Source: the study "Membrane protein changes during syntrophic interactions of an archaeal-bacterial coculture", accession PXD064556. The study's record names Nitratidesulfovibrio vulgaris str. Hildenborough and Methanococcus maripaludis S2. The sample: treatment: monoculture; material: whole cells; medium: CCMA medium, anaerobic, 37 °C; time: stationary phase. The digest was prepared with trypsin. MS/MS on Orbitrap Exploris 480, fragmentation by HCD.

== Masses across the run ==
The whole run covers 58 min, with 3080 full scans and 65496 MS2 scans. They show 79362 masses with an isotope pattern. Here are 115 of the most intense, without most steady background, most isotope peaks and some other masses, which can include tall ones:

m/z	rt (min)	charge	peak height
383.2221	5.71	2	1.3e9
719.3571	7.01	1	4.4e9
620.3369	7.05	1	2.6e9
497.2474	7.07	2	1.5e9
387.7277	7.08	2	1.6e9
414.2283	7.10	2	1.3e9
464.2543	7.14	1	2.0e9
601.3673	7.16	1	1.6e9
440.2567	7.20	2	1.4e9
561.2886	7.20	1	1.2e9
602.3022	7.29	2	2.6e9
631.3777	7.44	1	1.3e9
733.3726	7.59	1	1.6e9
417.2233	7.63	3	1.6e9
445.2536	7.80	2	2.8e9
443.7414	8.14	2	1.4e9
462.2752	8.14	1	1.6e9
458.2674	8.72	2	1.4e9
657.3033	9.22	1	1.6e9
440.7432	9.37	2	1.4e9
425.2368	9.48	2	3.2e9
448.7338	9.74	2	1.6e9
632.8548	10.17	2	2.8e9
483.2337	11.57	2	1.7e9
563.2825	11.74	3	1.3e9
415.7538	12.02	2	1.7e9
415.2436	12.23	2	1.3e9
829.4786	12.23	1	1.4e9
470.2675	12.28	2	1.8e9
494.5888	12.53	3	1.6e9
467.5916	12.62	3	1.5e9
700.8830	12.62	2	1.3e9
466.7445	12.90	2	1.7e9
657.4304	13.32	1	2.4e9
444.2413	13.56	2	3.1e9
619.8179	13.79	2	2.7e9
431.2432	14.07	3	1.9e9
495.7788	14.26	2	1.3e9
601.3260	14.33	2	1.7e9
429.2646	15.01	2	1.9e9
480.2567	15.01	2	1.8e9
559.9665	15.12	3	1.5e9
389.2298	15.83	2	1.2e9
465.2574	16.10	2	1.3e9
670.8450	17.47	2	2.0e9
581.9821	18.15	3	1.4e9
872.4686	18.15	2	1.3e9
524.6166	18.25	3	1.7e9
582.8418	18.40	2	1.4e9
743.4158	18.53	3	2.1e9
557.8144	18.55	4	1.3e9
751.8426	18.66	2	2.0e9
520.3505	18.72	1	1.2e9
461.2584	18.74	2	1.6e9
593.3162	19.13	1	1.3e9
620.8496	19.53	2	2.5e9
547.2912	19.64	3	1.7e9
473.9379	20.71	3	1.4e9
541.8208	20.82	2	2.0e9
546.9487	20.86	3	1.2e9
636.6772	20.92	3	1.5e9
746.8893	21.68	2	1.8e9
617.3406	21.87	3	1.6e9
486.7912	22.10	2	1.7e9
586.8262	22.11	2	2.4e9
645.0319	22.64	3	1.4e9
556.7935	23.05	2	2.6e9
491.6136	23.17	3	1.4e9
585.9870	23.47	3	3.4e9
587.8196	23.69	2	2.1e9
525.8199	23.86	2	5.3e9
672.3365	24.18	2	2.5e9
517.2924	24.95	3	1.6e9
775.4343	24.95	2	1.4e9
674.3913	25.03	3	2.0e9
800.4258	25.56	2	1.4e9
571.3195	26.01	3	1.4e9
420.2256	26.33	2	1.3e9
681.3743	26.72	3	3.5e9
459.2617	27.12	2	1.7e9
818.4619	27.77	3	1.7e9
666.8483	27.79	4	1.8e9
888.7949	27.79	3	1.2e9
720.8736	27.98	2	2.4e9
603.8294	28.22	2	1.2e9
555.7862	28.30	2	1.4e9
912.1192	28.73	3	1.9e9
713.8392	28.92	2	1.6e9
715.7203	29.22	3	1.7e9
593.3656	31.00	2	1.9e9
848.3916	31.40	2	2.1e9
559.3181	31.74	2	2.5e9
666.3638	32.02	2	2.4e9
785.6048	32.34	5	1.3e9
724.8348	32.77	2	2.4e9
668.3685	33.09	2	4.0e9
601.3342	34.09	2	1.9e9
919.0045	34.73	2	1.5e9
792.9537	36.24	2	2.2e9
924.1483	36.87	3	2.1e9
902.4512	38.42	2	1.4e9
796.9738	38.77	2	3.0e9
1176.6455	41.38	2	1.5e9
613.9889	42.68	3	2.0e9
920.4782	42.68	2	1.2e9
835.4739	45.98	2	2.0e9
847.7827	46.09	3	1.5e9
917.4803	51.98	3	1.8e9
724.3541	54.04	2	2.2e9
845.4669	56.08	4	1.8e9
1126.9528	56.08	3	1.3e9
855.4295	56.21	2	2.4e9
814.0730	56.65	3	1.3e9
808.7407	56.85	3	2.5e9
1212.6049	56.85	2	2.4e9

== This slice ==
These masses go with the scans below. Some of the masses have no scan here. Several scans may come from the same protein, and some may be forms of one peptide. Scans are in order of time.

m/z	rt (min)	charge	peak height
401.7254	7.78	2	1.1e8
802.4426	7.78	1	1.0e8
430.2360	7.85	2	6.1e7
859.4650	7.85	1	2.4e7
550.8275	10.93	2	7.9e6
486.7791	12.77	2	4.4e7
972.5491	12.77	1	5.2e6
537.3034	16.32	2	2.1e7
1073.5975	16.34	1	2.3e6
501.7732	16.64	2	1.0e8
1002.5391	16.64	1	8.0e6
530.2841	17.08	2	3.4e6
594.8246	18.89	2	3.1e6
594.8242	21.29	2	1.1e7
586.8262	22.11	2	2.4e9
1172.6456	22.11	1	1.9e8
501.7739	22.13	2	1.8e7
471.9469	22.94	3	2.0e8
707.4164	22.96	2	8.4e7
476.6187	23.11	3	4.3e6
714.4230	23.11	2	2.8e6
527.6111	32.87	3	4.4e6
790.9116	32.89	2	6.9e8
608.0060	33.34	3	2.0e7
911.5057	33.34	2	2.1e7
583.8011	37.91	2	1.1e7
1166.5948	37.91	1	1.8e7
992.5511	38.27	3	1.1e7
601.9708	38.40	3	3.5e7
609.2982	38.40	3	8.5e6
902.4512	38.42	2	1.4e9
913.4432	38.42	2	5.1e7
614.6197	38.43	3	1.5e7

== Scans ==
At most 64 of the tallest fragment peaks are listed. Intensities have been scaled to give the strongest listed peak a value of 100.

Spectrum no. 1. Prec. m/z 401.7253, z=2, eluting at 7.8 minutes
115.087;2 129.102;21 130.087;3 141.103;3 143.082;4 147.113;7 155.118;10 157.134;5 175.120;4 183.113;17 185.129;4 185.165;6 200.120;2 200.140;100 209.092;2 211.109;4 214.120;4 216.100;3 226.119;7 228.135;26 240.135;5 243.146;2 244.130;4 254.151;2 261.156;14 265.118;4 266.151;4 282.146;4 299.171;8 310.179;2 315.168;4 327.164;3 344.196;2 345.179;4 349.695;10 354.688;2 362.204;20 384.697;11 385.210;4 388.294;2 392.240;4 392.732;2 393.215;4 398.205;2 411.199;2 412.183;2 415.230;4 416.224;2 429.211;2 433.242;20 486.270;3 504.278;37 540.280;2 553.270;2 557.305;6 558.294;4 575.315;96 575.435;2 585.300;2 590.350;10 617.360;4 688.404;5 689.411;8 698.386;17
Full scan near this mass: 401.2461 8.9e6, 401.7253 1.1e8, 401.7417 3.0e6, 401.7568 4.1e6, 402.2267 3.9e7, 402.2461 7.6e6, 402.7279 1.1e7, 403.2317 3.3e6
What each peak is:
- 147.11: y1
- 261.16: y2
- 362.20: y3
- 433.24: y4
- 504.28: y5
- 575.32: y6
- 688.40: y7
- 228.14: b2
- 299.17: b3
- 129.10: y1-18
- 130.09: y1-17
- 243.15: y2-18
- 244.13: y2-17
- 344.20: y3-18
- 345.18: y3-17
- 415.23: y4-18
- 486.27: y5-18
- 557.31: y6-18
- 558.29: y6-17
- 211.11: b2-17
- 282.15: b3-17
- 200.14: a2
- 393.22: parent-17^2+
- 115.09: internal-AA-28
- 143.08: internal-AA
- 157.13: internal-LA-28
- 185.13: internal-LA
- 214.12: internal-AAA
- 216.10: internal-TN
- 315.17: internal-AAAT
Suggested sequence: NLAAATNK (0.99)
Protein: 5,10-methylenetetrahydromethanopterin reductase (mer, Q6M159)

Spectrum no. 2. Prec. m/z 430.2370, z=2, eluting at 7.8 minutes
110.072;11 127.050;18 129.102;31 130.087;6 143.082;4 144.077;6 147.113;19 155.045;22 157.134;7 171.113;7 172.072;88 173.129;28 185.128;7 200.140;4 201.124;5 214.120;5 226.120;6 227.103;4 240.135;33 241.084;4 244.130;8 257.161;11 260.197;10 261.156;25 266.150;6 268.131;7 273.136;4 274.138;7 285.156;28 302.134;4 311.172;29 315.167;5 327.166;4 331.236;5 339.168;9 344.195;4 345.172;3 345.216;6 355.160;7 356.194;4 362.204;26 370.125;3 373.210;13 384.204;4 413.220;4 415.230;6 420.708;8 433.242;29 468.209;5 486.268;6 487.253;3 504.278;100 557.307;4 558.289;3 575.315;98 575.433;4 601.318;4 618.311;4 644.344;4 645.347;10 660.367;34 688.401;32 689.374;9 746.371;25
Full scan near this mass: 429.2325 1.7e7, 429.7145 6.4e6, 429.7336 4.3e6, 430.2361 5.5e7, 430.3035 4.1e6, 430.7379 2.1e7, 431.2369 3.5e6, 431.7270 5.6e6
Relative to scan 1, this peptide measures about 57.02 Da heavier. Shared peaks include scan 1's y1, y2, y3, y4, y5, y6 and y7. Moved by the same mass: that scan's b2 to 285.16 (b3 here), b3 to 356.19 (b4 here).
What each peak is:
- 147.11: y1
- 261.16: y2
- 362.20: y3
- 433.24: y4
- 504.28: y5
- 575.32: y6
- 688.40: y7
- 172.07: b2
- 285.16: b3
- 356.19: b4
- 129.10: y1-18
- 130.09: y1-17
- 244.13: y2-17
- 344.20: y3-18
- 415.23: y4-18
- 486.27: y5-18
- 487.25: y5-17
- 557.31: y6-18
- 558.29: y6-17
- 155.05: b2-17
- 268.13: b3-17
- 339.17: b4-17
- 144.08: a2
- 257.16: a3
- 143.08: internal-AA
- 157.13: internal-LA-28
- 185.13: internal-LA
- 214.12: internal-AAA
- 315.17: internal-AAAT
Suggested sequence: GNLAAATNK (0.99)
Protein: 5,10-methylenetetrahydromethanopterin reductase (mer, Q6M159)

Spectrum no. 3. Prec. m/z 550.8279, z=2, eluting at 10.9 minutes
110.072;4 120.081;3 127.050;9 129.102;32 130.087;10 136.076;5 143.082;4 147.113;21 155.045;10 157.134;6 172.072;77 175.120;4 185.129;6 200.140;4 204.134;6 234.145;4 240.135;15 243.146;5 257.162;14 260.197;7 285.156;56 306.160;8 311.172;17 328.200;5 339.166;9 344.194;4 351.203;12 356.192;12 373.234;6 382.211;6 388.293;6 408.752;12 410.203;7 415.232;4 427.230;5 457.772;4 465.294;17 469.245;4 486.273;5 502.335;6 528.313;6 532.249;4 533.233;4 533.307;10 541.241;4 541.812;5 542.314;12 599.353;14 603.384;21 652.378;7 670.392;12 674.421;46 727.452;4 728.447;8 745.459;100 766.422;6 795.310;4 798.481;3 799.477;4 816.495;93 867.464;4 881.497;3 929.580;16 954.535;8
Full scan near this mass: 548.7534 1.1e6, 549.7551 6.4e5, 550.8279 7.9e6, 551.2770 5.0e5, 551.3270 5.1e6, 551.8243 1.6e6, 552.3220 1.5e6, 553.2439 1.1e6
Against scan 2, this peptide measures about 241.18 Da heavier. Shared peaks include that scan's b2, b3, b4 and y1. Shifted by that mass: that scan's y2 to 502.34 (y4 here), y3 to 603.38 (y5 here), y4 to 674.42 (y6 here), y5 to 745.46 (y7 here), y6 to 816.50 (y8 here).
What each peak is:
- 147.11: y1
- 260.20: y2
- 388.29: y3
- 502.34: y4
- 603.38: y5
- 674.42: y6
- 745.46: y7
- 373.23: y7^2+
- 816.50: y8
- 408.75: y8^2+
- 929.58: y9
- 465.29: y9^2+
- 172.07: b2
- 285.16: b3
- 356.19: b4
- 427.23: b5
- 954.54: b10
- 129.10: y1-18
- 130.09: y1-17
- 727.45: y7-18
- 798.48: y8-18
- 799.48: y8-17
- 155.05: b2-17
- 339.17: b4-17
- 410.20: b5-17
- 257.16: a3
- 328.20: a4
- 542.31: parent-17^2+
- 143.08: internal-AA
- 157.13: internal-LA-28
- 185.13: internal-LA
- 243.15: internal-NK
- 344.19: internal-TNK
- 415.23: internal-ATNK
Suggested sequence: GNLAAATNKIK (0.99)
Protein: 5,10-methylenetetrahydromethanopterin reductase (mer, Q6M159)

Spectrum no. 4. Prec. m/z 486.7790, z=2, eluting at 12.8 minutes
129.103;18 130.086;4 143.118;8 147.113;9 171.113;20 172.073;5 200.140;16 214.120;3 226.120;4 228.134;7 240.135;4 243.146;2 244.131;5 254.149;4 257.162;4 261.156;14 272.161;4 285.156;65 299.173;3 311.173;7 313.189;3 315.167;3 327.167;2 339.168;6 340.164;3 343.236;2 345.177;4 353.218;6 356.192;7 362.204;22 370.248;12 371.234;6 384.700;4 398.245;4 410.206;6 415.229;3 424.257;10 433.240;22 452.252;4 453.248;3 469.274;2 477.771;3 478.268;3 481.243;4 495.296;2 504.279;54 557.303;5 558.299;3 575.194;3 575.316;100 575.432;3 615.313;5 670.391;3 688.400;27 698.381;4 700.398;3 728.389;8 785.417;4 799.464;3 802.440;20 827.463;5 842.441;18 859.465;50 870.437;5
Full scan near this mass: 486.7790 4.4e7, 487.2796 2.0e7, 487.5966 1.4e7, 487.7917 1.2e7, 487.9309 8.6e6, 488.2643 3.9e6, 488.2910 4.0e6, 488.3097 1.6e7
Compared with scan 2, this peptide measures about 113.08 Da heavier. Shared peaks include scan 2's y1, y2, y3, y4, y5, y6 and y7. Moved by the same mass: that scan's b2 to 285.16 (b3 here), b3 to 398.25 (b4 here), b4 to 469.27 (b5 here).
What each peak is:
- 147.11: y1
- 261.16: y2
- 362.20: y3
- 433.24: y4
- 504.28: y5
- 575.32: y6
- 688.40: y7
- 802.44: y8
- 859.47: y9
- 171.11: b2
- 285.16: b3
- 398.25: b4
- 469.27: b5
- 129.10: y1-18
- 130.09: y1-17
- 243.15: y2-18
- 244.13: y2-17
- 345.18: y3-17
- 415.23: y4-18
- 557.30: y6-18
- 670.39: y7-18
- 785.42: y8-17
- 842.44: y9-17
- 452.25: b5-17
- 143.12: a2
- 257.16: a3
- 370.25: a4
- 477.77: parent-18^2+
- 478.27: parent-17^2+
- 172.07: internal-GN
- 200.14: internal-NL-28
- 214.12: internal-AAA
- 228.13: internal-NL
- 299.17: internal-NLA
- 315.17: internal-AAAT
- 356.19: internal-GNLA
Suggested sequence: LGNLAAATNK (0.99)
Protein: 5,10-methylenetetrahydromethanopterin reductase (mer, Q6M159)

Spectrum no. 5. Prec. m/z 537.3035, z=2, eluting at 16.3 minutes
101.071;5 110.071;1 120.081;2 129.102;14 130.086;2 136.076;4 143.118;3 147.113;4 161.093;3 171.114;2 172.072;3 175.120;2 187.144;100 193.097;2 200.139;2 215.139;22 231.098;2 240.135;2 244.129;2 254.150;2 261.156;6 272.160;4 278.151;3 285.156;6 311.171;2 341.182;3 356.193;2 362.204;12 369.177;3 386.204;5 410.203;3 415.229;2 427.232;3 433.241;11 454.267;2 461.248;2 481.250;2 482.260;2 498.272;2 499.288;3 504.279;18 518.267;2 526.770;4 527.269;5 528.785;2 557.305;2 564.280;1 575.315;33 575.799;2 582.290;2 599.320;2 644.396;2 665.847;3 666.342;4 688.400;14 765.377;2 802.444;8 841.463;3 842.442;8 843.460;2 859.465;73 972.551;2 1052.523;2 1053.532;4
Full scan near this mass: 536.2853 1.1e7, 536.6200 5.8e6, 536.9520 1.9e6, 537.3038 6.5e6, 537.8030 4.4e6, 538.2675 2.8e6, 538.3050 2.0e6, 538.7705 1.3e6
Against scan 4, the neutral mass is about 101.05 Da heavier. Shared peaks include scan 4's y2, y3, y4, y5, y6, y7, y8 and y9. Shifted by that mass: scan 4's b2 to 272.16 (b3 here), b3 to 386.20 (b4 here), b4 to 499.29 (b5 here).
What each peak is:
- 147.11: y1
- 261.16: y2
- 362.20: y3
- 433.24: y4
- 504.28: y5
- 575.32: y6
- 688.40: y7
- 802.44: y8
- 859.47: y9
- 972.55: y10
- 215.14: b2
- 272.16: b3
- 386.20: b4
- 499.29: b5
- 129.10: y1-18
- 130.09: y1-17
- 244.13: y2-17
- 415.23: y4-18
- 557.31: y6-18
- 842.44: y9-17
- 254.15: b3-18
- 369.18: b4-17
- 482.26: b5-17
- 187.14: a2
- 528.79: parent-17^2+
- 143.12: internal-LG-28
- 171.11: internal-LG
- 172.07: internal-GN
- 285.16: internal-LGN
- 356.19: internal-GNLA
Suggested sequence: TLGNLAAATNK (0.99)
Protein: 5,10-methylenetetrahydromethanopterin reductase (mer, Q6M159)

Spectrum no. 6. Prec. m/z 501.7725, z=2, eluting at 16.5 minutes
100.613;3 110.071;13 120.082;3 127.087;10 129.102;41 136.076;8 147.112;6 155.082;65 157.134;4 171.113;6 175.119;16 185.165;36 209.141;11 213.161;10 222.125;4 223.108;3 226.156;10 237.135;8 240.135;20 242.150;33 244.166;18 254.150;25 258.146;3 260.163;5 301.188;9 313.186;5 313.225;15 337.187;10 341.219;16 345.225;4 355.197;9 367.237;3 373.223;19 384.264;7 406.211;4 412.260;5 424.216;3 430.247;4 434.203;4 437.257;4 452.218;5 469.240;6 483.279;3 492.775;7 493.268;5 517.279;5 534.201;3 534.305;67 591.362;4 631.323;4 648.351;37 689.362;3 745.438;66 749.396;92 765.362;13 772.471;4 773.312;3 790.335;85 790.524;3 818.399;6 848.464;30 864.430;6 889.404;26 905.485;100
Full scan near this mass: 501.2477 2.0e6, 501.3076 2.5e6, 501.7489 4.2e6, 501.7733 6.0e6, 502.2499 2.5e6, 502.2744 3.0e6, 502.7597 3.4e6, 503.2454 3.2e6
What each peak is:
- 175.12: y1
- 534.31: y4
- 648.35: y5
- 749.40: y6
- 848.46: y7
- 905.49: y8
- 155.08: b2
- 254.15: b3
- 355.20: b4
- 469.24: b5
- 517.28: y4-17
- 631.32: y5-17
- 337.19: b4-18
- 452.22: b5-17
- 127.09: a2
- 226.16: a3
- 240.14: internal-GVT-18
- 258.15: internal-GVT
- 136.08: imm. Y
Suggested sequence: PGVTNPYVR (0.99)
Protein: 5,10-methylenetetrahydromethanopterin reductase (mer, Q6M159)

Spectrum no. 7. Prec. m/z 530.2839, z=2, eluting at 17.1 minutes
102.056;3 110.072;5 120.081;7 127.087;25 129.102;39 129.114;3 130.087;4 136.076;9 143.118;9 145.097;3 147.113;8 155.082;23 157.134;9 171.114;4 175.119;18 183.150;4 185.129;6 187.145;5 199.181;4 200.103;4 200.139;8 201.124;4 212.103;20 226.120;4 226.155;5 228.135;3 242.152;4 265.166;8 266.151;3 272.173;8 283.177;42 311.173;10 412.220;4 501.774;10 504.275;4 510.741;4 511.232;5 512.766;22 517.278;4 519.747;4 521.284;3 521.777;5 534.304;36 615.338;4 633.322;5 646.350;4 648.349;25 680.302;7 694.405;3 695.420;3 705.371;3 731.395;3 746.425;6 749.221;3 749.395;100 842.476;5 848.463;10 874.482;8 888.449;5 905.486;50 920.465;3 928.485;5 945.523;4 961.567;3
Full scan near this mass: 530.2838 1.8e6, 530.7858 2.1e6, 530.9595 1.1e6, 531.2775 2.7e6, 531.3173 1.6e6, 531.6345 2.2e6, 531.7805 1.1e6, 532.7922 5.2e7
Against scan 6, the neutral mass is about 57.02 Da heavier. The peaks in common include that scan's y1, y4, y5, y6, y7 and y8. Shifted by that mass: scan 6's b2 to 212.10 (b3 here), b3 to 311.17 (b4 here), b4 to 412.22 (b5 here).
What each peak is:
- 175.12: y1
- 534.30: y4
- 648.35: y5
- 749.40: y6
- 848.46: y7
- 905.49: y8
- 501.77: y9^2+
- 155.08: b2
- 212.10: b3
- 311.17: b4
- 412.22: b5
- 517.28: y4-17
- 127.09: a2
- 283.18: a4
- 201.12: internal-VT
- 129.11: imm. R
- 136.08: imm. Y
Suggested sequence: GPGVTNPYVR (0.99)
Protein: 5,10-methylenetetrahydromethanopterin reductase (mer, Q6M159)

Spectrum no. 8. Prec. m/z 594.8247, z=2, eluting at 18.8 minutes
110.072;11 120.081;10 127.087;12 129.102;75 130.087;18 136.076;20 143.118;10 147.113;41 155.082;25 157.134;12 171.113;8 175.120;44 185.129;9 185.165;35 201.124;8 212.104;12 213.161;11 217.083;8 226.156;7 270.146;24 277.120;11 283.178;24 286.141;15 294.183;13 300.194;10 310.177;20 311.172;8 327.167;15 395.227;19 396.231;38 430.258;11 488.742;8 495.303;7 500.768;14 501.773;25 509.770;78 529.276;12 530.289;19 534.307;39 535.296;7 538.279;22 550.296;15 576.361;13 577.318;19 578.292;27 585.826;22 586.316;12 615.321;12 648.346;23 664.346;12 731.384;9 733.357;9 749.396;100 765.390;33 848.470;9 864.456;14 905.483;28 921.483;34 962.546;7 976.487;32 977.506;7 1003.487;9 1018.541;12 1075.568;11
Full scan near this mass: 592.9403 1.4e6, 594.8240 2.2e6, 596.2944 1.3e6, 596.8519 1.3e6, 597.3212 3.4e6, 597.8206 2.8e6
Relative to scan 7, this peptide measures about 129.08 Da heavier. The peaks in common include scan 7's y1, y4, y5, y6, y7 and y8.
What each peak is:
- 175.12: y1
- 534.31: y4
- 648.35: y5
- 749.40: y6
- 848.47: y7
- 905.48: y8
- 1018.54: y9
- 509.77: y9^2+
- 1075.57: y10
- 538.28: y10^2+
- 171.11: b2
- 731.38: y6-18
- 500.77: y9-18^2+
- 529.28: y10-18^2+
- 143.12: a2
- 585.83: parent-18^2+
- 586.32: parent-17^2+
- 270.15: internal-P[Oxidation]GV
- 327.17: internal-GP[Oxidation]GV
- 136.08: imm. Y
Suggested sequence: LGP[Oxidation]GVTNPYVR (0.75)
Protein: 5,10-methylenetetrahydromethanopterin reductase (mer, Q6M159), if the peptide is right

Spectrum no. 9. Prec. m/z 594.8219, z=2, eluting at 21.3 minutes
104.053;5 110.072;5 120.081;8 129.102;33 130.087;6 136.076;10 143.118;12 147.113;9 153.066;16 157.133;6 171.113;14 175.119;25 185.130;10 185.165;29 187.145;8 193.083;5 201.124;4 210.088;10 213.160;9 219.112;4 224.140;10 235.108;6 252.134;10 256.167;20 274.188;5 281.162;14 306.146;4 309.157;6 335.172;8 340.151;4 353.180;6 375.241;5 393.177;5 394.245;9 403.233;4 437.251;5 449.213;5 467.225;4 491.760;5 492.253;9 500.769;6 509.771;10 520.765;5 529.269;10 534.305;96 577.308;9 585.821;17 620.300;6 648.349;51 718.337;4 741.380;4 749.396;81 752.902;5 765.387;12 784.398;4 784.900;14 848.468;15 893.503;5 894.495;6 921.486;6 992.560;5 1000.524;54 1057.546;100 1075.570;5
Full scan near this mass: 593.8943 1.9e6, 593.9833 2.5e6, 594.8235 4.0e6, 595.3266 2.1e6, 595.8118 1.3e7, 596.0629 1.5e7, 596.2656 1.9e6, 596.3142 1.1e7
Relative to scan 7, this peptide measures about 129.08 Da heavier. Recurring here: scan 7's y1, y4, y5, y6 and y7.
What each peak is:
- 175.12: y1
- 274.19: y2
- 437.25: y3
- 534.31: y4
- 648.35: y5
- 749.40: y6
- 848.47: y7
- 509.77: y9^2+
- 171.11: b2
- 1000.52: y9-18
- 500.77: y9-18^2+
- 1057.55: y10-18
- 143.12: a2
- 256.17: a3
- 585.82: parent-18^2+
- 201.12: internal-VT
- 136.08: imm. Y
Suggested sequence: LGP[Oxidation]GVTNPYVR (0.55)
Protein: 5,10-methylenetetrahydromethanopterin reductase (mer, Q6M159), if the peptide is right

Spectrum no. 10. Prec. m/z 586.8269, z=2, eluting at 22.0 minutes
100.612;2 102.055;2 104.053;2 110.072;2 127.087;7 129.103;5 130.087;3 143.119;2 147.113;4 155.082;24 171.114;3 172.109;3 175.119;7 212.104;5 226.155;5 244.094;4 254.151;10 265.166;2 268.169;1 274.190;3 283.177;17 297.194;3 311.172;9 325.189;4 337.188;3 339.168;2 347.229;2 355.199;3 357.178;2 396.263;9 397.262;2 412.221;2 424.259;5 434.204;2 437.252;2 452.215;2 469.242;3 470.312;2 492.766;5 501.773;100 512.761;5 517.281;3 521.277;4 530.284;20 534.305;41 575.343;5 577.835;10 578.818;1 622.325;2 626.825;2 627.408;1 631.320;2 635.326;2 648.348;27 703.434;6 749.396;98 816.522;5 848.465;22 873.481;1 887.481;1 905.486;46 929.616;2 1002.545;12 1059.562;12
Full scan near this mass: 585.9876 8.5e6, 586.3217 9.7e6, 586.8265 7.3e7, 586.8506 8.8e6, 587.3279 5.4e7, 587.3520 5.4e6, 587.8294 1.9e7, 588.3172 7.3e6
Relative to scan 7, the neutral mass is about 113.09 Da heavier. The peaks in common include that scan's y1, y4, y5, y6, y7, y8 and y9^2+. Shifted by that mass: scan 7's b2 to 268.17 (b3 here), b3 to 325.19 (b4 here), b4 to 424.26 (b5 here).
What each peak is:
- 175.12: y1
- 274.19: y2
- 437.25: y3
- 534.31: y4
- 648.35: y5
- 749.40: y6
- 848.47: y7
- 905.49: y8
- 1002.55: y9
- 501.77: y9^2+
- 1059.56: y10
- 530.28: y10^2+
- 171.11: b2
- 268.17: b3
- 325.19: b4
- 424.26: b5
- 517.28: y4-17
- 631.32: y5-17
- 887.48: y8-18
- 492.77: y9-18^2+
- 521.28: y10-18^2+
- 622.33: b7-17
- 143.12: a2
- 297.19: a4
- 396.26: a5
- 127.09: internal-GP-28
- 155.08: internal-GP
- 212.10: internal-NP
- 254.15: internal-PGV
- 311.17: internal-GPGV
- 355.20: internal-PGVT
- 412.22: internal-VTNP
- 469.24: internal-PGVTN
Suggested sequence: LGPGVTNPYVR (0.99)
Protein: 5,10-methylenetetrahydromethanopterin reductase (mer, Q6M159)
Likely co-fragmented peptide: ENLLKVESLK, charge 2, m/z 586.85; its peaks: y1 147.11, b2 244.09, y3 347.23, b3 357.18, y5 575.34, y6 703.43, y7 816.52

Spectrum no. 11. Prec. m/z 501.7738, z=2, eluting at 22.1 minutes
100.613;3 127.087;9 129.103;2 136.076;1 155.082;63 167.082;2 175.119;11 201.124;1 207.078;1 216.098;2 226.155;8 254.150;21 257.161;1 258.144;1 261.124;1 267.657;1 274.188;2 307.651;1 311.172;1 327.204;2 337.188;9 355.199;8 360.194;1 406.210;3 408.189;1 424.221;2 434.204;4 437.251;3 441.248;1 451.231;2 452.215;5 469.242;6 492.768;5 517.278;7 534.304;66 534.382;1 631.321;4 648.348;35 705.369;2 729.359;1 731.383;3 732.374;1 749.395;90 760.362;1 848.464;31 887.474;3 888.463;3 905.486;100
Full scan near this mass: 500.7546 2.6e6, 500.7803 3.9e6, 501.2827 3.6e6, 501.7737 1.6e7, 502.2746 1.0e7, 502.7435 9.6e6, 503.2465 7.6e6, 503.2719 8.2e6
The same precursor as scan 6, but 6 min later. Shared peaks include that scan's b4, b5, y1, y4, y5, y6, y7 and y8.
What each peak is:
- 175.12: y1
- 274.19: y2
- 437.25: y3
- 534.30: y4
- 267.66: y4^2+
- 648.35: y5
- 749.40: y6
- 848.46: y7
- 905.49: y8
- 155.08: b2
- 254.15: b3
- 355.20: b4
- 469.24: b5
- 729.36: b7
- 257.16: y2-17
- 517.28: y4-17
- 631.32: y5-17
- 731.38: y6-18
- 732.37: y6-17
- 887.47: y8-18
- 888.46: y8-17
- 337.19: b4-18
- 451.23: b5-18
- 452.22: b5-17
- 127.09: a2
- 226.16: a3
- 327.20: a4
- 441.25: a5
- 492.77: parent-18^2+
- 201.12: internal-VT
- 216.10: internal-TN
- 258.14: internal-GVT
- 261.12: internal-PY
- 360.19: internal-PYV
- 136.08: imm. Y
Suggested sequence: PGVTNPYVR (0.99)
Protein: 5,10-methylenetetrahydromethanopterin reductase (mer, Q6M159)

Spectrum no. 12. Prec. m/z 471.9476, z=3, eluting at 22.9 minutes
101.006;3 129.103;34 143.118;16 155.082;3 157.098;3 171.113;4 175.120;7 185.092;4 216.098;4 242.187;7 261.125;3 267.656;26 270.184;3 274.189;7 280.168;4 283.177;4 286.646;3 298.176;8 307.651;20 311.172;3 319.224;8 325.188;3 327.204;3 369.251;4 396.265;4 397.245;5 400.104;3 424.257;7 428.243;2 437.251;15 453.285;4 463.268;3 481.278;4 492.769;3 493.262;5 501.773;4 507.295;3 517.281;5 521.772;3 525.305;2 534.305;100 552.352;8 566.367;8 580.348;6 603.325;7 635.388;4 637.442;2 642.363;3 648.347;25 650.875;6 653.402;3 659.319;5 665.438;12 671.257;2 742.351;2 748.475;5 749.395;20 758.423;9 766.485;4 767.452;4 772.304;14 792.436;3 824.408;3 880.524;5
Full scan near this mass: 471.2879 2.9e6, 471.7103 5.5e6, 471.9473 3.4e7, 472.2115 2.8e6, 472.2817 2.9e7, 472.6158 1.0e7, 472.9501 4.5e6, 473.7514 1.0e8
Against scan 10, this peptide measures about 241.18 Da heavier. The peaks in common include that scan's y1, y2, y3, y4, y5, y6 and y9^2+. Moved by the same mass, divided by the ion's charge: scan 10's b4 to 566.37 (b6 here), b5 to 665.44 (b7 here), y10^2+ to 650.88 (y12^2+ here).
What each peak is:
- 175.12: y1
- 274.19: y2
- 437.25: y3
- 534.31: y4
- 267.66: y4^2+
- 648.35: y5
- 749.40: y6
- 501.77: y9^2+
- 650.88: y12^2+
- 242.19: b2
- 566.37: b6
- 665.44: b7
- 766.49: b8
- 880.52: b9
- 517.28: y4-17
- 492.77: y9-18^2+
- 493.26: y9-17^2+
- 521.77: y10-17^2+
- 642.36: y12-17^2+
- 748.48: b8-18
- 637.44: a7
- 129.10: internal-GV-28
- 143.12: internal-LG-28
- 155.08: internal-GP
- 157.10: internal-GV
- 171.11: internal-LG
- 216.10: internal-TN
- 261.13: internal-PY
- 311.17: internal-GPGV
- 325.19: internal-LGPG
Suggested sequence: IKLGPGVTNPYVR (0.99)
Protein: 5,10-methylenetetrahydromethanopterin reductase (mer, Q6M159)

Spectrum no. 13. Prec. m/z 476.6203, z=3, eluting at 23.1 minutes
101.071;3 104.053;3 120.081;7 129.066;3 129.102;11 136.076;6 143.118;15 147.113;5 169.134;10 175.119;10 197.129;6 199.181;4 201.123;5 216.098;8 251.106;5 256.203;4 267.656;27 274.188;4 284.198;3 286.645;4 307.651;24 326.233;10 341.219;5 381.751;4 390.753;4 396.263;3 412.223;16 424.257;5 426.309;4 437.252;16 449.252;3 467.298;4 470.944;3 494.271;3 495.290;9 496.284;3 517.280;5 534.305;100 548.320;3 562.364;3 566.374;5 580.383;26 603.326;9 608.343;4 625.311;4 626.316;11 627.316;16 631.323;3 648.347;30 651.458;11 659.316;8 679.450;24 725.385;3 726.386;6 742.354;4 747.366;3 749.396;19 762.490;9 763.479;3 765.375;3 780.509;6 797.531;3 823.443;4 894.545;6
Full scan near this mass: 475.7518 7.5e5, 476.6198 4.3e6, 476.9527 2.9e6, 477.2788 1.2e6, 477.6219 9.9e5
Against scan 12, the neutral mass is about 14.02 Da heavier. The peaks in common include that scan's y1, y2, y3, y4, y4^2+, y5 and y6. Moved by the same mass: scan 12's b2 to 256.20, b6 to 580.38, b7 to 679.45, b9 to 894.55.
What each peak is:
- 175.12: y1
- 274.19: y2
- 437.25: y3
- 534.31: y4
- 267.66: y4^2+
- 648.35: y5
- 749.40: y6
- 256.20: b2
- 426.31: b4
- 580.38: b6
- 679.45: b7
- 390.75: b8^2+
- 894.55: b9
- 517.28: y4-17
- 631.32: y5-17
- 762.49: b8-18
- 763.48: b8-17
- 381.75: b8-18^2+
- 651.46: a7
- 470.94: parent-17^3+
- 201.12: internal-VT
- 216.10: internal-TN
- 412.22: internal-VTNP
- 136.08: imm. Y
Suggested sequence: IK[Methyl]LGPGVTNPYVR (0.85)
Protein: 5,10-methylenetetrahydromethanopterin reductase (mer, Q6M159)

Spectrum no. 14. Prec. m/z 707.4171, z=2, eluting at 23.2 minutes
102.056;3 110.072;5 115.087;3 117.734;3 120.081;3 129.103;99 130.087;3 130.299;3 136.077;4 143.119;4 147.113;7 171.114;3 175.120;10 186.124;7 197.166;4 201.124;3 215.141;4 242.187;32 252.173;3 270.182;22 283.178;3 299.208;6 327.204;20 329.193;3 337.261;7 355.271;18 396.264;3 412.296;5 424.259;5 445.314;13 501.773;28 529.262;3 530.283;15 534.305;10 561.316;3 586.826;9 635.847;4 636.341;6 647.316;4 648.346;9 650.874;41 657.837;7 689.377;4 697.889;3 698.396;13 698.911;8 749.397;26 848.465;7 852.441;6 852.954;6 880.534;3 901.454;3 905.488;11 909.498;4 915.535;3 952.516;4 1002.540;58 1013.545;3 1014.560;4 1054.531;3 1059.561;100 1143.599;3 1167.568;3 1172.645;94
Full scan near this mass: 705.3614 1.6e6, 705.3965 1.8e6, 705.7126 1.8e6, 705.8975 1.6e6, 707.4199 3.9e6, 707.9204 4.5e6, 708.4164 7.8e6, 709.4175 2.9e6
Same neutral mass as scan 12, at another charge and at about the same time. Shared peaks include scan 12's b2, b9, y1, y4, y5, y6, y9^2+ and y12^2+.
What each peak is:
- 175.12: y1
- 534.31: y4
- 648.35: y5
- 749.40: y6
- 848.47: y7
- 905.49: y8
- 1002.54: y9
- 501.77: y9^2+
- 1059.56: y10
- 530.28: y10^2+
- 1172.65: y11
- 586.83: y11^2+
- 650.87: y12^2+
- 242.19: b2
- 355.27: b3
- 412.30: b4
- 880.53: b9
- 337.26: b3-18
- 143.12: internal-LG-28
- 171.11: internal-LG
- 201.12: internal-VT
- 299.21: internal-KLG
- 396.26: internal-KLGP
- 136.08: imm. Y
Suggested sequence: IKLGPGVTNPYVR (0.99)
Protein: 5,10-methylenetetrahydromethanopterin reductase (mer, Q6M159)

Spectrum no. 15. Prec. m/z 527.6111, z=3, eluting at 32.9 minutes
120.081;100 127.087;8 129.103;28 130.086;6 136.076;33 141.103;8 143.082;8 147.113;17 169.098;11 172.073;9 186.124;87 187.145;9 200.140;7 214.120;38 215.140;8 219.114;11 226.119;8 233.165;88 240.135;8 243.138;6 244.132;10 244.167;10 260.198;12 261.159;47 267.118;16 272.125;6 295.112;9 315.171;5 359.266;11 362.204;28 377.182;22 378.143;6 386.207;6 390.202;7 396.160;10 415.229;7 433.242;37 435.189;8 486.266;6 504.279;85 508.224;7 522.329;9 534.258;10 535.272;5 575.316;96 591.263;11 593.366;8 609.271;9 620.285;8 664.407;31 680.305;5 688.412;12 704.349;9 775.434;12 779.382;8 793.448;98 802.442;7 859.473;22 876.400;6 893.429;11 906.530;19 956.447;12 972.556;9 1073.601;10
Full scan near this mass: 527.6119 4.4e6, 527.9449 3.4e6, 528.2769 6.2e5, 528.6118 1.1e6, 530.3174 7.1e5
Relative to scan 5, the neutral mass is about 507.22 Da heavier. Recurring here: scan 5's y3, y4, y5, y6, y7, y8, y9 and y10. Moved by the same mass: scan 5's b3 to 779.38 (b7 here), b4 to 893.43 (b8 here).
What each peak is:
- 147.11: y1
- 261.16: y2
- 362.20: y3
- 433.24: y4
- 504.28: y5
- 575.32: y6
- 688.41: y7
- 802.44: y8
- 859.47: y9
- 972.56: y10
- 1073.60: y11
- 214.12: b2
- 377.18: b3
- 508.22: b4
- 609.27: b5
- 779.38: b7
- 893.43: b8
- 129.10: y1-18
- 130.09: y1-17
- 244.13: y2-17
- 415.23: y4-18
- 486.27: y5-18
- 591.26: b5-18
- 704.35: b6-18
- 876.40: b8-17
- 186.12: a2
- 143.08: internal-AA
- 172.07: internal-GN
- 187.15: internal-TL-28
- 215.14: internal-TL
- 267.12: internal-YM-28
- 295.11: internal-YM
- 386.21: internal-TLGN
- 396.16: internal-YMT
- 136.08: imm. Y
Suggested sequence: NVYMTLGNLAAATNK (0.99)
Protein: 5,10-methylenetetrahydromethanopterin reductase (mer, Q6M159)

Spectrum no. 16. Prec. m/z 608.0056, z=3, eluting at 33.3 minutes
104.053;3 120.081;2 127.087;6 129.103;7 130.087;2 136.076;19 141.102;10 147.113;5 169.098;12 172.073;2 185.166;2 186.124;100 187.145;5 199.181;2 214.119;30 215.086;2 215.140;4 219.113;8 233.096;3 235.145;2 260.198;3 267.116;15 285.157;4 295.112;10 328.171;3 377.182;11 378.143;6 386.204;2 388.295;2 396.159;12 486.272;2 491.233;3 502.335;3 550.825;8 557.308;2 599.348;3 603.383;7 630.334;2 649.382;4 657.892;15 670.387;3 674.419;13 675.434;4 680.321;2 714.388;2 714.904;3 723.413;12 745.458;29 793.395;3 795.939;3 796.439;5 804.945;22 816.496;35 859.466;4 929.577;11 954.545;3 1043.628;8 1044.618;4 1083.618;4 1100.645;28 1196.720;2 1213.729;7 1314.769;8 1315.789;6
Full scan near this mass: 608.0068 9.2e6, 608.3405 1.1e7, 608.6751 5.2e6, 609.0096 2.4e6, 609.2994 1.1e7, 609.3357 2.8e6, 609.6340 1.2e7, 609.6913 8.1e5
Relative to scan 15, the neutral mass is about 241.18 Da heavier. Recurring here: that scan's b2, b3 and y1. Moved by the same mass: scan 15's y2 to 502.34 (y4 here), y3 to 603.38 (y5 here), y4 to 674.42 (y6 here), y5 to 745.46 (y7 here), y6 to 816.50 (y8 here).
What each peak is:
- 147.11: y1
- 260.20: y2
- 388.30: y3
- 502.34: y4
- 603.38: y5
- 674.42: y6
- 745.46: y7
- 816.50: y8
- 929.58: y9
- 1043.63: y10
- 1100.65: y11
- 550.83: y11^2+
- 1213.73: y12
- 1314.77: y13
- 657.89: y13^2+
- 723.41: y14^2+
- 804.95: y15^2+
- 214.12: b2
- 377.18: b3
- 129.10: y1-18
- 130.09: y1-17
- 1083.62: y11-17
- 649.38: y13-17^2+
- 714.90: y14-17^2+
- 795.94: y15-18^2+
- 186.12: a2
- 172.07: internal-GN
- 187.15: internal-TL-28
- 215.09: internal-MT-18
- 215.14: internal-TL
- 233.10: internal-MT
- 267.12: internal-YM-28
- 285.16: internal-LGN
- 295.11: internal-YM
- 386.20: internal-TLGN
- 396.16: internal-YMT
- 104.05: imm. M
- 136.08: imm. Y
- 796.44: y15-18^2+ isotope
Suggested sequence: NVYMTLGNLAAATNKIK (0.99)
Protein: 5,10-methylenetetrahydromethanopterin reductase (mer, Q6M159)

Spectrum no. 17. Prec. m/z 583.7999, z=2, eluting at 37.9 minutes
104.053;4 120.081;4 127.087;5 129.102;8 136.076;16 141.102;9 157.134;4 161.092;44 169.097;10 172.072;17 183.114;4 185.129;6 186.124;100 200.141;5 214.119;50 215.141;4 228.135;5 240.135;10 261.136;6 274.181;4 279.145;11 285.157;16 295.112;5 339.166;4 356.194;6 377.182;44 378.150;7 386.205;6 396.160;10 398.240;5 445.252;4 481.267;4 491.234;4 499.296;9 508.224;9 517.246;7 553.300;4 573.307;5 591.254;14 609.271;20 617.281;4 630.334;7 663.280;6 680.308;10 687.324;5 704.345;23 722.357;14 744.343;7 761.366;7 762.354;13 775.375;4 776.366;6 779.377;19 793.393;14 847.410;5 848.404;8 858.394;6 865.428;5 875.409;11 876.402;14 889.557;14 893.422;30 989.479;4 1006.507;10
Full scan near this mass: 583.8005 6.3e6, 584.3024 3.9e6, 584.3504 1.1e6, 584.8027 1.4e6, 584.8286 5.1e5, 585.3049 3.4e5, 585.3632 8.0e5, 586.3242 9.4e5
Against scan 15, the neutral mass is about 414.23 Da lighter. The peaks in common include scan 15's b2, b3, b4, b5, b7 and b8. Shifted by that mass: scan 15's y6 to 161.09 (y2 here).
What each peak is:
- 161.09: y2
- 214.12: b2
- 377.18: b3
- 508.22: b4
- 609.27: b5
- 722.36: b6
- 779.38: b7
- 893.42: b8
- 1006.51: b9
- 704.35: b6-18
- 761.37: b7-18
- 762.35: b7-17
- 875.41: b8-18
- 876.40: b8-17
- 989.48: b9-17
- 186.12: a2
- 865.43: a8
- 157.13: internal-LA-28
- 172.07: internal-GN
- 185.13: internal-LA
- 200.14: internal-NL-28
- 215.14: internal-TL
- 228.14: internal-NL
- 285.16: internal-LGN
- 295.11: internal-YM
- 356.19: internal-GNLA
- 378.15: internal-YMT-18
- 386.21: internal-TLGN
- 396.16: internal-YMT
- 398.24: internal-LGNL
- 104.05: imm. M
- 136.08: imm. Y
Suggested sequence: NVYMTLGNLAA (0.99)
Protein: 5,10-methylenetetrahydromethanopterin reductase (mer, Q6M159)

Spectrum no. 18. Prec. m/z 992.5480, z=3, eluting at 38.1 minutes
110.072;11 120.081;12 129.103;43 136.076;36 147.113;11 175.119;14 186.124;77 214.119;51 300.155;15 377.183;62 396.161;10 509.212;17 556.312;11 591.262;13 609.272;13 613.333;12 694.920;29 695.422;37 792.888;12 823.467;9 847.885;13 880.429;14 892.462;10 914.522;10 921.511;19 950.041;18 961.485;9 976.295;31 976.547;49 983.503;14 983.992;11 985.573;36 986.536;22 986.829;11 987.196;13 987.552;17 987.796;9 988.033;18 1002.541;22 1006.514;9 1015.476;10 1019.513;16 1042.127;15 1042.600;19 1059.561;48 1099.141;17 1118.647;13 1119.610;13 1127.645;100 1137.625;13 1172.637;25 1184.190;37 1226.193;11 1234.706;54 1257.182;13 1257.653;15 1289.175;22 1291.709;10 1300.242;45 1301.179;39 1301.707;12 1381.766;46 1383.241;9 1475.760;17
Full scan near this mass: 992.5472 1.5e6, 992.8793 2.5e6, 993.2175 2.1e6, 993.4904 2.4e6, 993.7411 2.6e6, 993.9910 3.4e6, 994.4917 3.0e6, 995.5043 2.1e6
Against scan 16, this peptide measures about 1153.63 Da heavier. Shared peaks include scan 16's b2 and b3. Shifted by that mass, divided by the ion's charge: that scan's y11^2+ to 1127.65 (y22^2+ here), y13^2+ to 1234.71 (y24^2+ here), y14^2+ to 1300.24 (y25^2+ here), y15^2+ to 1381.77 (y26^2+ here).
What each peak is:
- 175.12: y1
- 1002.54: y9
- 1059.56: y10
- 1172.64: y11
- 914.52: y17^2+
- 950.04: y18^2+
- 985.57: y19^2+
- 1099.14: y21^2+
- 1127.65: y22^2+
- 1184.19: y23^2+
- 1234.71: y24^2+
- 1300.24: y25^2+
- 1381.77: y26^2+
- 921.51: y26^3+
- 214.12: b2
- 377.18: b3
- 609.27: b5
- 1006.51: b9
- 987.55: b19^2+
- 976.55: y19-18^2+
- 1118.65: y22-18^2+
- 1226.19: y24-17^2+
- 1291.71: y25-17^2+
- 591.26: b5-18
- 186.12: a2
- 986.54: parent-18^3+
- 396.16: internal-YMT
- 136.08: imm. Y
Suggested sequence: NVYMTLGNLAAATNKIKLGPGVTNPYVR (0.90)
Protein: 5,10-methylenetetrahydromethanopterin reductase (mer, Q6M159)

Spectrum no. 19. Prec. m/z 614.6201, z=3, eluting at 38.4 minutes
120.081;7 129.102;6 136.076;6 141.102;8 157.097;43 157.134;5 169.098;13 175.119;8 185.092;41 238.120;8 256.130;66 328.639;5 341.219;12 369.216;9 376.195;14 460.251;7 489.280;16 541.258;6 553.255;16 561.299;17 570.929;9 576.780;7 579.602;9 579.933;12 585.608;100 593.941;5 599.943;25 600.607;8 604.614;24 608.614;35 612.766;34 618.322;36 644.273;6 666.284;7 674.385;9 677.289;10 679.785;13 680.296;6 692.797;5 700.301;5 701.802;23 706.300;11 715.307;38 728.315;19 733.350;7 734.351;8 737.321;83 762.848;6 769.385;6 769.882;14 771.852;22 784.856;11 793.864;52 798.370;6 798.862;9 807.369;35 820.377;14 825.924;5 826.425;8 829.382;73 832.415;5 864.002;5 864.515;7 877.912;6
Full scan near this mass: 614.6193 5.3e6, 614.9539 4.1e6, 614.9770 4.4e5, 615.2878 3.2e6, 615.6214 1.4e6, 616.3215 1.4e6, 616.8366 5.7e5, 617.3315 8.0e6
What each peak is: no assignments
Suggested sequence: not identified

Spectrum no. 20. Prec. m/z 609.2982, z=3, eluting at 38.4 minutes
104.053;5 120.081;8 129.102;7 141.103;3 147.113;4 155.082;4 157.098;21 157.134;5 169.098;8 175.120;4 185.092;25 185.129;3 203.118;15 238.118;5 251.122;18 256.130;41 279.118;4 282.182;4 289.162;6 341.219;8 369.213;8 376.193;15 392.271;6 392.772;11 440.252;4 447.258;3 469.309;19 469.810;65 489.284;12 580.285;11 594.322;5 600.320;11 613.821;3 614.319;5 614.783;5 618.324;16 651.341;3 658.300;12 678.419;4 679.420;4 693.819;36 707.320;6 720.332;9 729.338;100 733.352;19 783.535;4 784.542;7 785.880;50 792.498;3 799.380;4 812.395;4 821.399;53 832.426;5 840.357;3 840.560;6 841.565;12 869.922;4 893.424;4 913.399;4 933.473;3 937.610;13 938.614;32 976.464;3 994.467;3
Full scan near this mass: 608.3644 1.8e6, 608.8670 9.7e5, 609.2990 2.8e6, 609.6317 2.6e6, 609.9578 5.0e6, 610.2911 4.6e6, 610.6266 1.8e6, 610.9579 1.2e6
What each peak is: no assignments
Suggested sequence: unknown

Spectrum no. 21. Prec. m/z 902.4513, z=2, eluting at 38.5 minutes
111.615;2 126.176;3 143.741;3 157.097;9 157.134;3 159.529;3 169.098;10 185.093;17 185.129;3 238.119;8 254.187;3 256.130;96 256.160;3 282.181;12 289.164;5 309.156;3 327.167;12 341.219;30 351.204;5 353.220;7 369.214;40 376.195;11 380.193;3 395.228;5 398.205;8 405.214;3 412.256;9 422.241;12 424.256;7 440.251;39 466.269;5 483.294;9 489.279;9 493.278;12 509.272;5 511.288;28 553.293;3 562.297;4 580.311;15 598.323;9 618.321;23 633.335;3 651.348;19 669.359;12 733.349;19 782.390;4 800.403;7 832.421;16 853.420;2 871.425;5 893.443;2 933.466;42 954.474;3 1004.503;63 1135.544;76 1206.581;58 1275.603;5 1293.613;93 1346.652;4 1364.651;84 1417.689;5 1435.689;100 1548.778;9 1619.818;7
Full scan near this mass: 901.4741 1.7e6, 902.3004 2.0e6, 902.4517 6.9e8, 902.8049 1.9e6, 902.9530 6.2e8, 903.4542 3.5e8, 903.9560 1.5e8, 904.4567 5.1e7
What each peak is:
- 289.16: y3
- 376.20: y4
- 489.28: y5
- 618.32: y6
- 733.35: y7
- 832.42: y8
- 933.47: y9
- 1004.50: y10
- 1135.54: y11
- 1206.58: y12
- 1293.61: y13
- 1364.65: y14
- 1435.69: y15
- 1548.78: y16
- 1619.82: y17
- 185.09: b2
- 256.13: b3
- 369.21: b4
- 440.25: b5
- 511.29: b6
- 598.32: b7
- 669.36: b8
- 800.40: b9
- 1275.60: y13-18
- 1346.65: y14-18
- 1417.69: y15-18
- 238.12: b3-18
- 351.20: b4-18
- 422.24: b5-18
- 493.28: b6-18
- 580.31: b7-18
- 651.35: b8-18
- 782.39: b9-18
- 853.42: b10-18
- 954.47: b11-18
- 157.10: a2
- 341.22: a4
- 412.26: a5
- 483.29: a6
- 893.44: parent-18^2+
- 157.13: internal-AI-28
- 169.10: internal-PA
- 185.13: internal-AI
- 282.18: internal-PAI
- 353.22: internal-PAIA
- 424.26: internal-PAIAA
Suggested sequence: SPAIAASAMATVDELSGGR (0.99)
Protein: 5,10-methylenetetrahydromethanopterin reductase (mer, Q6M159)

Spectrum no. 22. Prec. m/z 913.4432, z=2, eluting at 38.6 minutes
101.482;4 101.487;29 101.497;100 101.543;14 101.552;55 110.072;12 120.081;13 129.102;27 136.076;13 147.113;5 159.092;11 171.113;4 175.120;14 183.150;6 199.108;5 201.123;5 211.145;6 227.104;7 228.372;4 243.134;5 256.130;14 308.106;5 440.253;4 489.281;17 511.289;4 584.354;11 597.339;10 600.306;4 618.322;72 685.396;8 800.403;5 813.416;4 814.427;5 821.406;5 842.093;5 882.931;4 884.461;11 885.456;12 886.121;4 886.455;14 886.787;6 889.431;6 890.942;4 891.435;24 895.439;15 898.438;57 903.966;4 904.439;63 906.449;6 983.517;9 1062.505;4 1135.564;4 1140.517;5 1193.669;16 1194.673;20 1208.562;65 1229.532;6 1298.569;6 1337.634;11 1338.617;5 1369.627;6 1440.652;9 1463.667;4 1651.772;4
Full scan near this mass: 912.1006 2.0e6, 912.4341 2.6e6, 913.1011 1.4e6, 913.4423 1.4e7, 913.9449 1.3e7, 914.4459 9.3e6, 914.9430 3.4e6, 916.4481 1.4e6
What each peak is:
- 175.12: y1
- 489.28: y5
- 618.32: y6
- 821.41: y17^2+
- 256.13: b3
- 440.25: b5
- 511.29: b6
- 800.40: b9
- 1208.56: b13
- 1651.77: b18
- 600.31: y6-18
- 1140.52: y11-17
- 1298.57: y13-17
- 1369.63: y14-17
- 1440.65: y15-17
- 904.44: parent-18^2+
Suggested sequence: SPAIAASAMATVDELSGGR and a sodium ion in place of a proton (+21.982 Da), position not fixed by the fragments (0.25)
Protein: 5,10-methylenetetrahydromethanopterin reductase (mer, Q6M159), if the peptide is right

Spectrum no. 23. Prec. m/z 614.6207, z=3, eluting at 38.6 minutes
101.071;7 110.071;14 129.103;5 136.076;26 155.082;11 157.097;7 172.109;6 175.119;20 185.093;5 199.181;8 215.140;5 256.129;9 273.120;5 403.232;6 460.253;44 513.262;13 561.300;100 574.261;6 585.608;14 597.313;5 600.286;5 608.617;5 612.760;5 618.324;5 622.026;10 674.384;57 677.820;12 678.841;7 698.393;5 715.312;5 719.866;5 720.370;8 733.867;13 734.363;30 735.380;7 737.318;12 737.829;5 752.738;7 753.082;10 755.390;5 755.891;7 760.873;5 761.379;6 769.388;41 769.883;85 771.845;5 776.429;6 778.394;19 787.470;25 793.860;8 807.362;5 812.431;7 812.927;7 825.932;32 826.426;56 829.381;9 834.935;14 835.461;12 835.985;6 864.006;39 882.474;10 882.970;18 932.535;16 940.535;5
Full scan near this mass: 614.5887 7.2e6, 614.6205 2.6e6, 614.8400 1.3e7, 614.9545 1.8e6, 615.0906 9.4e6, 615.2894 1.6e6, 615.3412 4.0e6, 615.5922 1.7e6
What each peak is: no assignments
Suggested sequence: unidentified

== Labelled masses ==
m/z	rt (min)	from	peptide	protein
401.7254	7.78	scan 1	NLAAATNK	mer
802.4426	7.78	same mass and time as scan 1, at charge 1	NLAAATNK	mer
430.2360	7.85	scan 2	GNLAAATNK	mer
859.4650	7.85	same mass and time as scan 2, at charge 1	GNLAAATNK	mer
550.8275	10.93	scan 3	GNLAAATNKIK	mer
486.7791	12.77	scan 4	LGNLAAATNK	mer
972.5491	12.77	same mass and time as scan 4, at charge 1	LGNLAAATNK	mer
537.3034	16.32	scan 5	TLGNLAAATNK	mer
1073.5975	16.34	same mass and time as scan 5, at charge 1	TLGNLAAATNK	mer
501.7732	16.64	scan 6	PGVTNPYVR	mer
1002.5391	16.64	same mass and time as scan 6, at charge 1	PGVTNPYVR	mer
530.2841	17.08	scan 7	GPGVTNPYVR	mer
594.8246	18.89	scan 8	LGP[Oxidation]GVTNPYVR (uncertain)	mer, if the peptide is right
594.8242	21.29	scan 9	LGP[Oxidation]GVTNPYVR (uncertain)	mer, if the peptide is right
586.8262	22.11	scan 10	LGPGVTNPYVR	mer
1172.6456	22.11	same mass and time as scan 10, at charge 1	LGPGVTNPYVR	mer
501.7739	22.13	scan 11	PGVTNPYVR	mer
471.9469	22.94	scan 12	IKLGPGVTNPYVR	mer
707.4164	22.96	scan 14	IKLGPGVTNPYVR	mer
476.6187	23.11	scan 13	IK[Methyl]LGPGVTNPYVR	mer
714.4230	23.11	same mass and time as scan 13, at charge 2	IK[Methyl]LGPGVTNPYVR	mer
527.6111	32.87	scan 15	NVYMTLGNLAAATNK	mer
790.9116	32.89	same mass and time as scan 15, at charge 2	NVYMTLGNLAAATNK	mer
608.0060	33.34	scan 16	NVYMTLGNLAAATNKIK	mer
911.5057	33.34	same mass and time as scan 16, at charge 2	NVYMTLGNLAAATNKIK	mer
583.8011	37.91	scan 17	NVYMTLGNLAA	mer
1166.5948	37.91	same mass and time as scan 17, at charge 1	NVYMTLGNLAA	mer
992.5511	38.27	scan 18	NVYMTLGNLAAATNKIKLGPGVTNPYVR	mer
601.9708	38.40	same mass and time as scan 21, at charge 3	SPAIAASAMATVDELSGGR	mer
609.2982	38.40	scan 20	unlabelled	-
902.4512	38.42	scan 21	SPAIAASAMATVDELSGGR	mer
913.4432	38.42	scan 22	SPAIAASAMATVDELSGGR and a sodium ion in place of a proton (+21.982 Da), position not fixed by the fragments (only a guess)	mer, if the peptide is right
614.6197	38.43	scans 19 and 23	unlabelled	-

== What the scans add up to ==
- Scans 1, 2, 3, 4, 5, 6, 7, 10, 11, 12, 13, 14, 15, 16, 17, 18 and 21: 14 peptides of 5,10-methylenetetrahydromethanopterin reductase (mer, Q6M159). These scans cover residues 41-87 of its 320 residues. Scans 8, 9 and 22 may belong here too.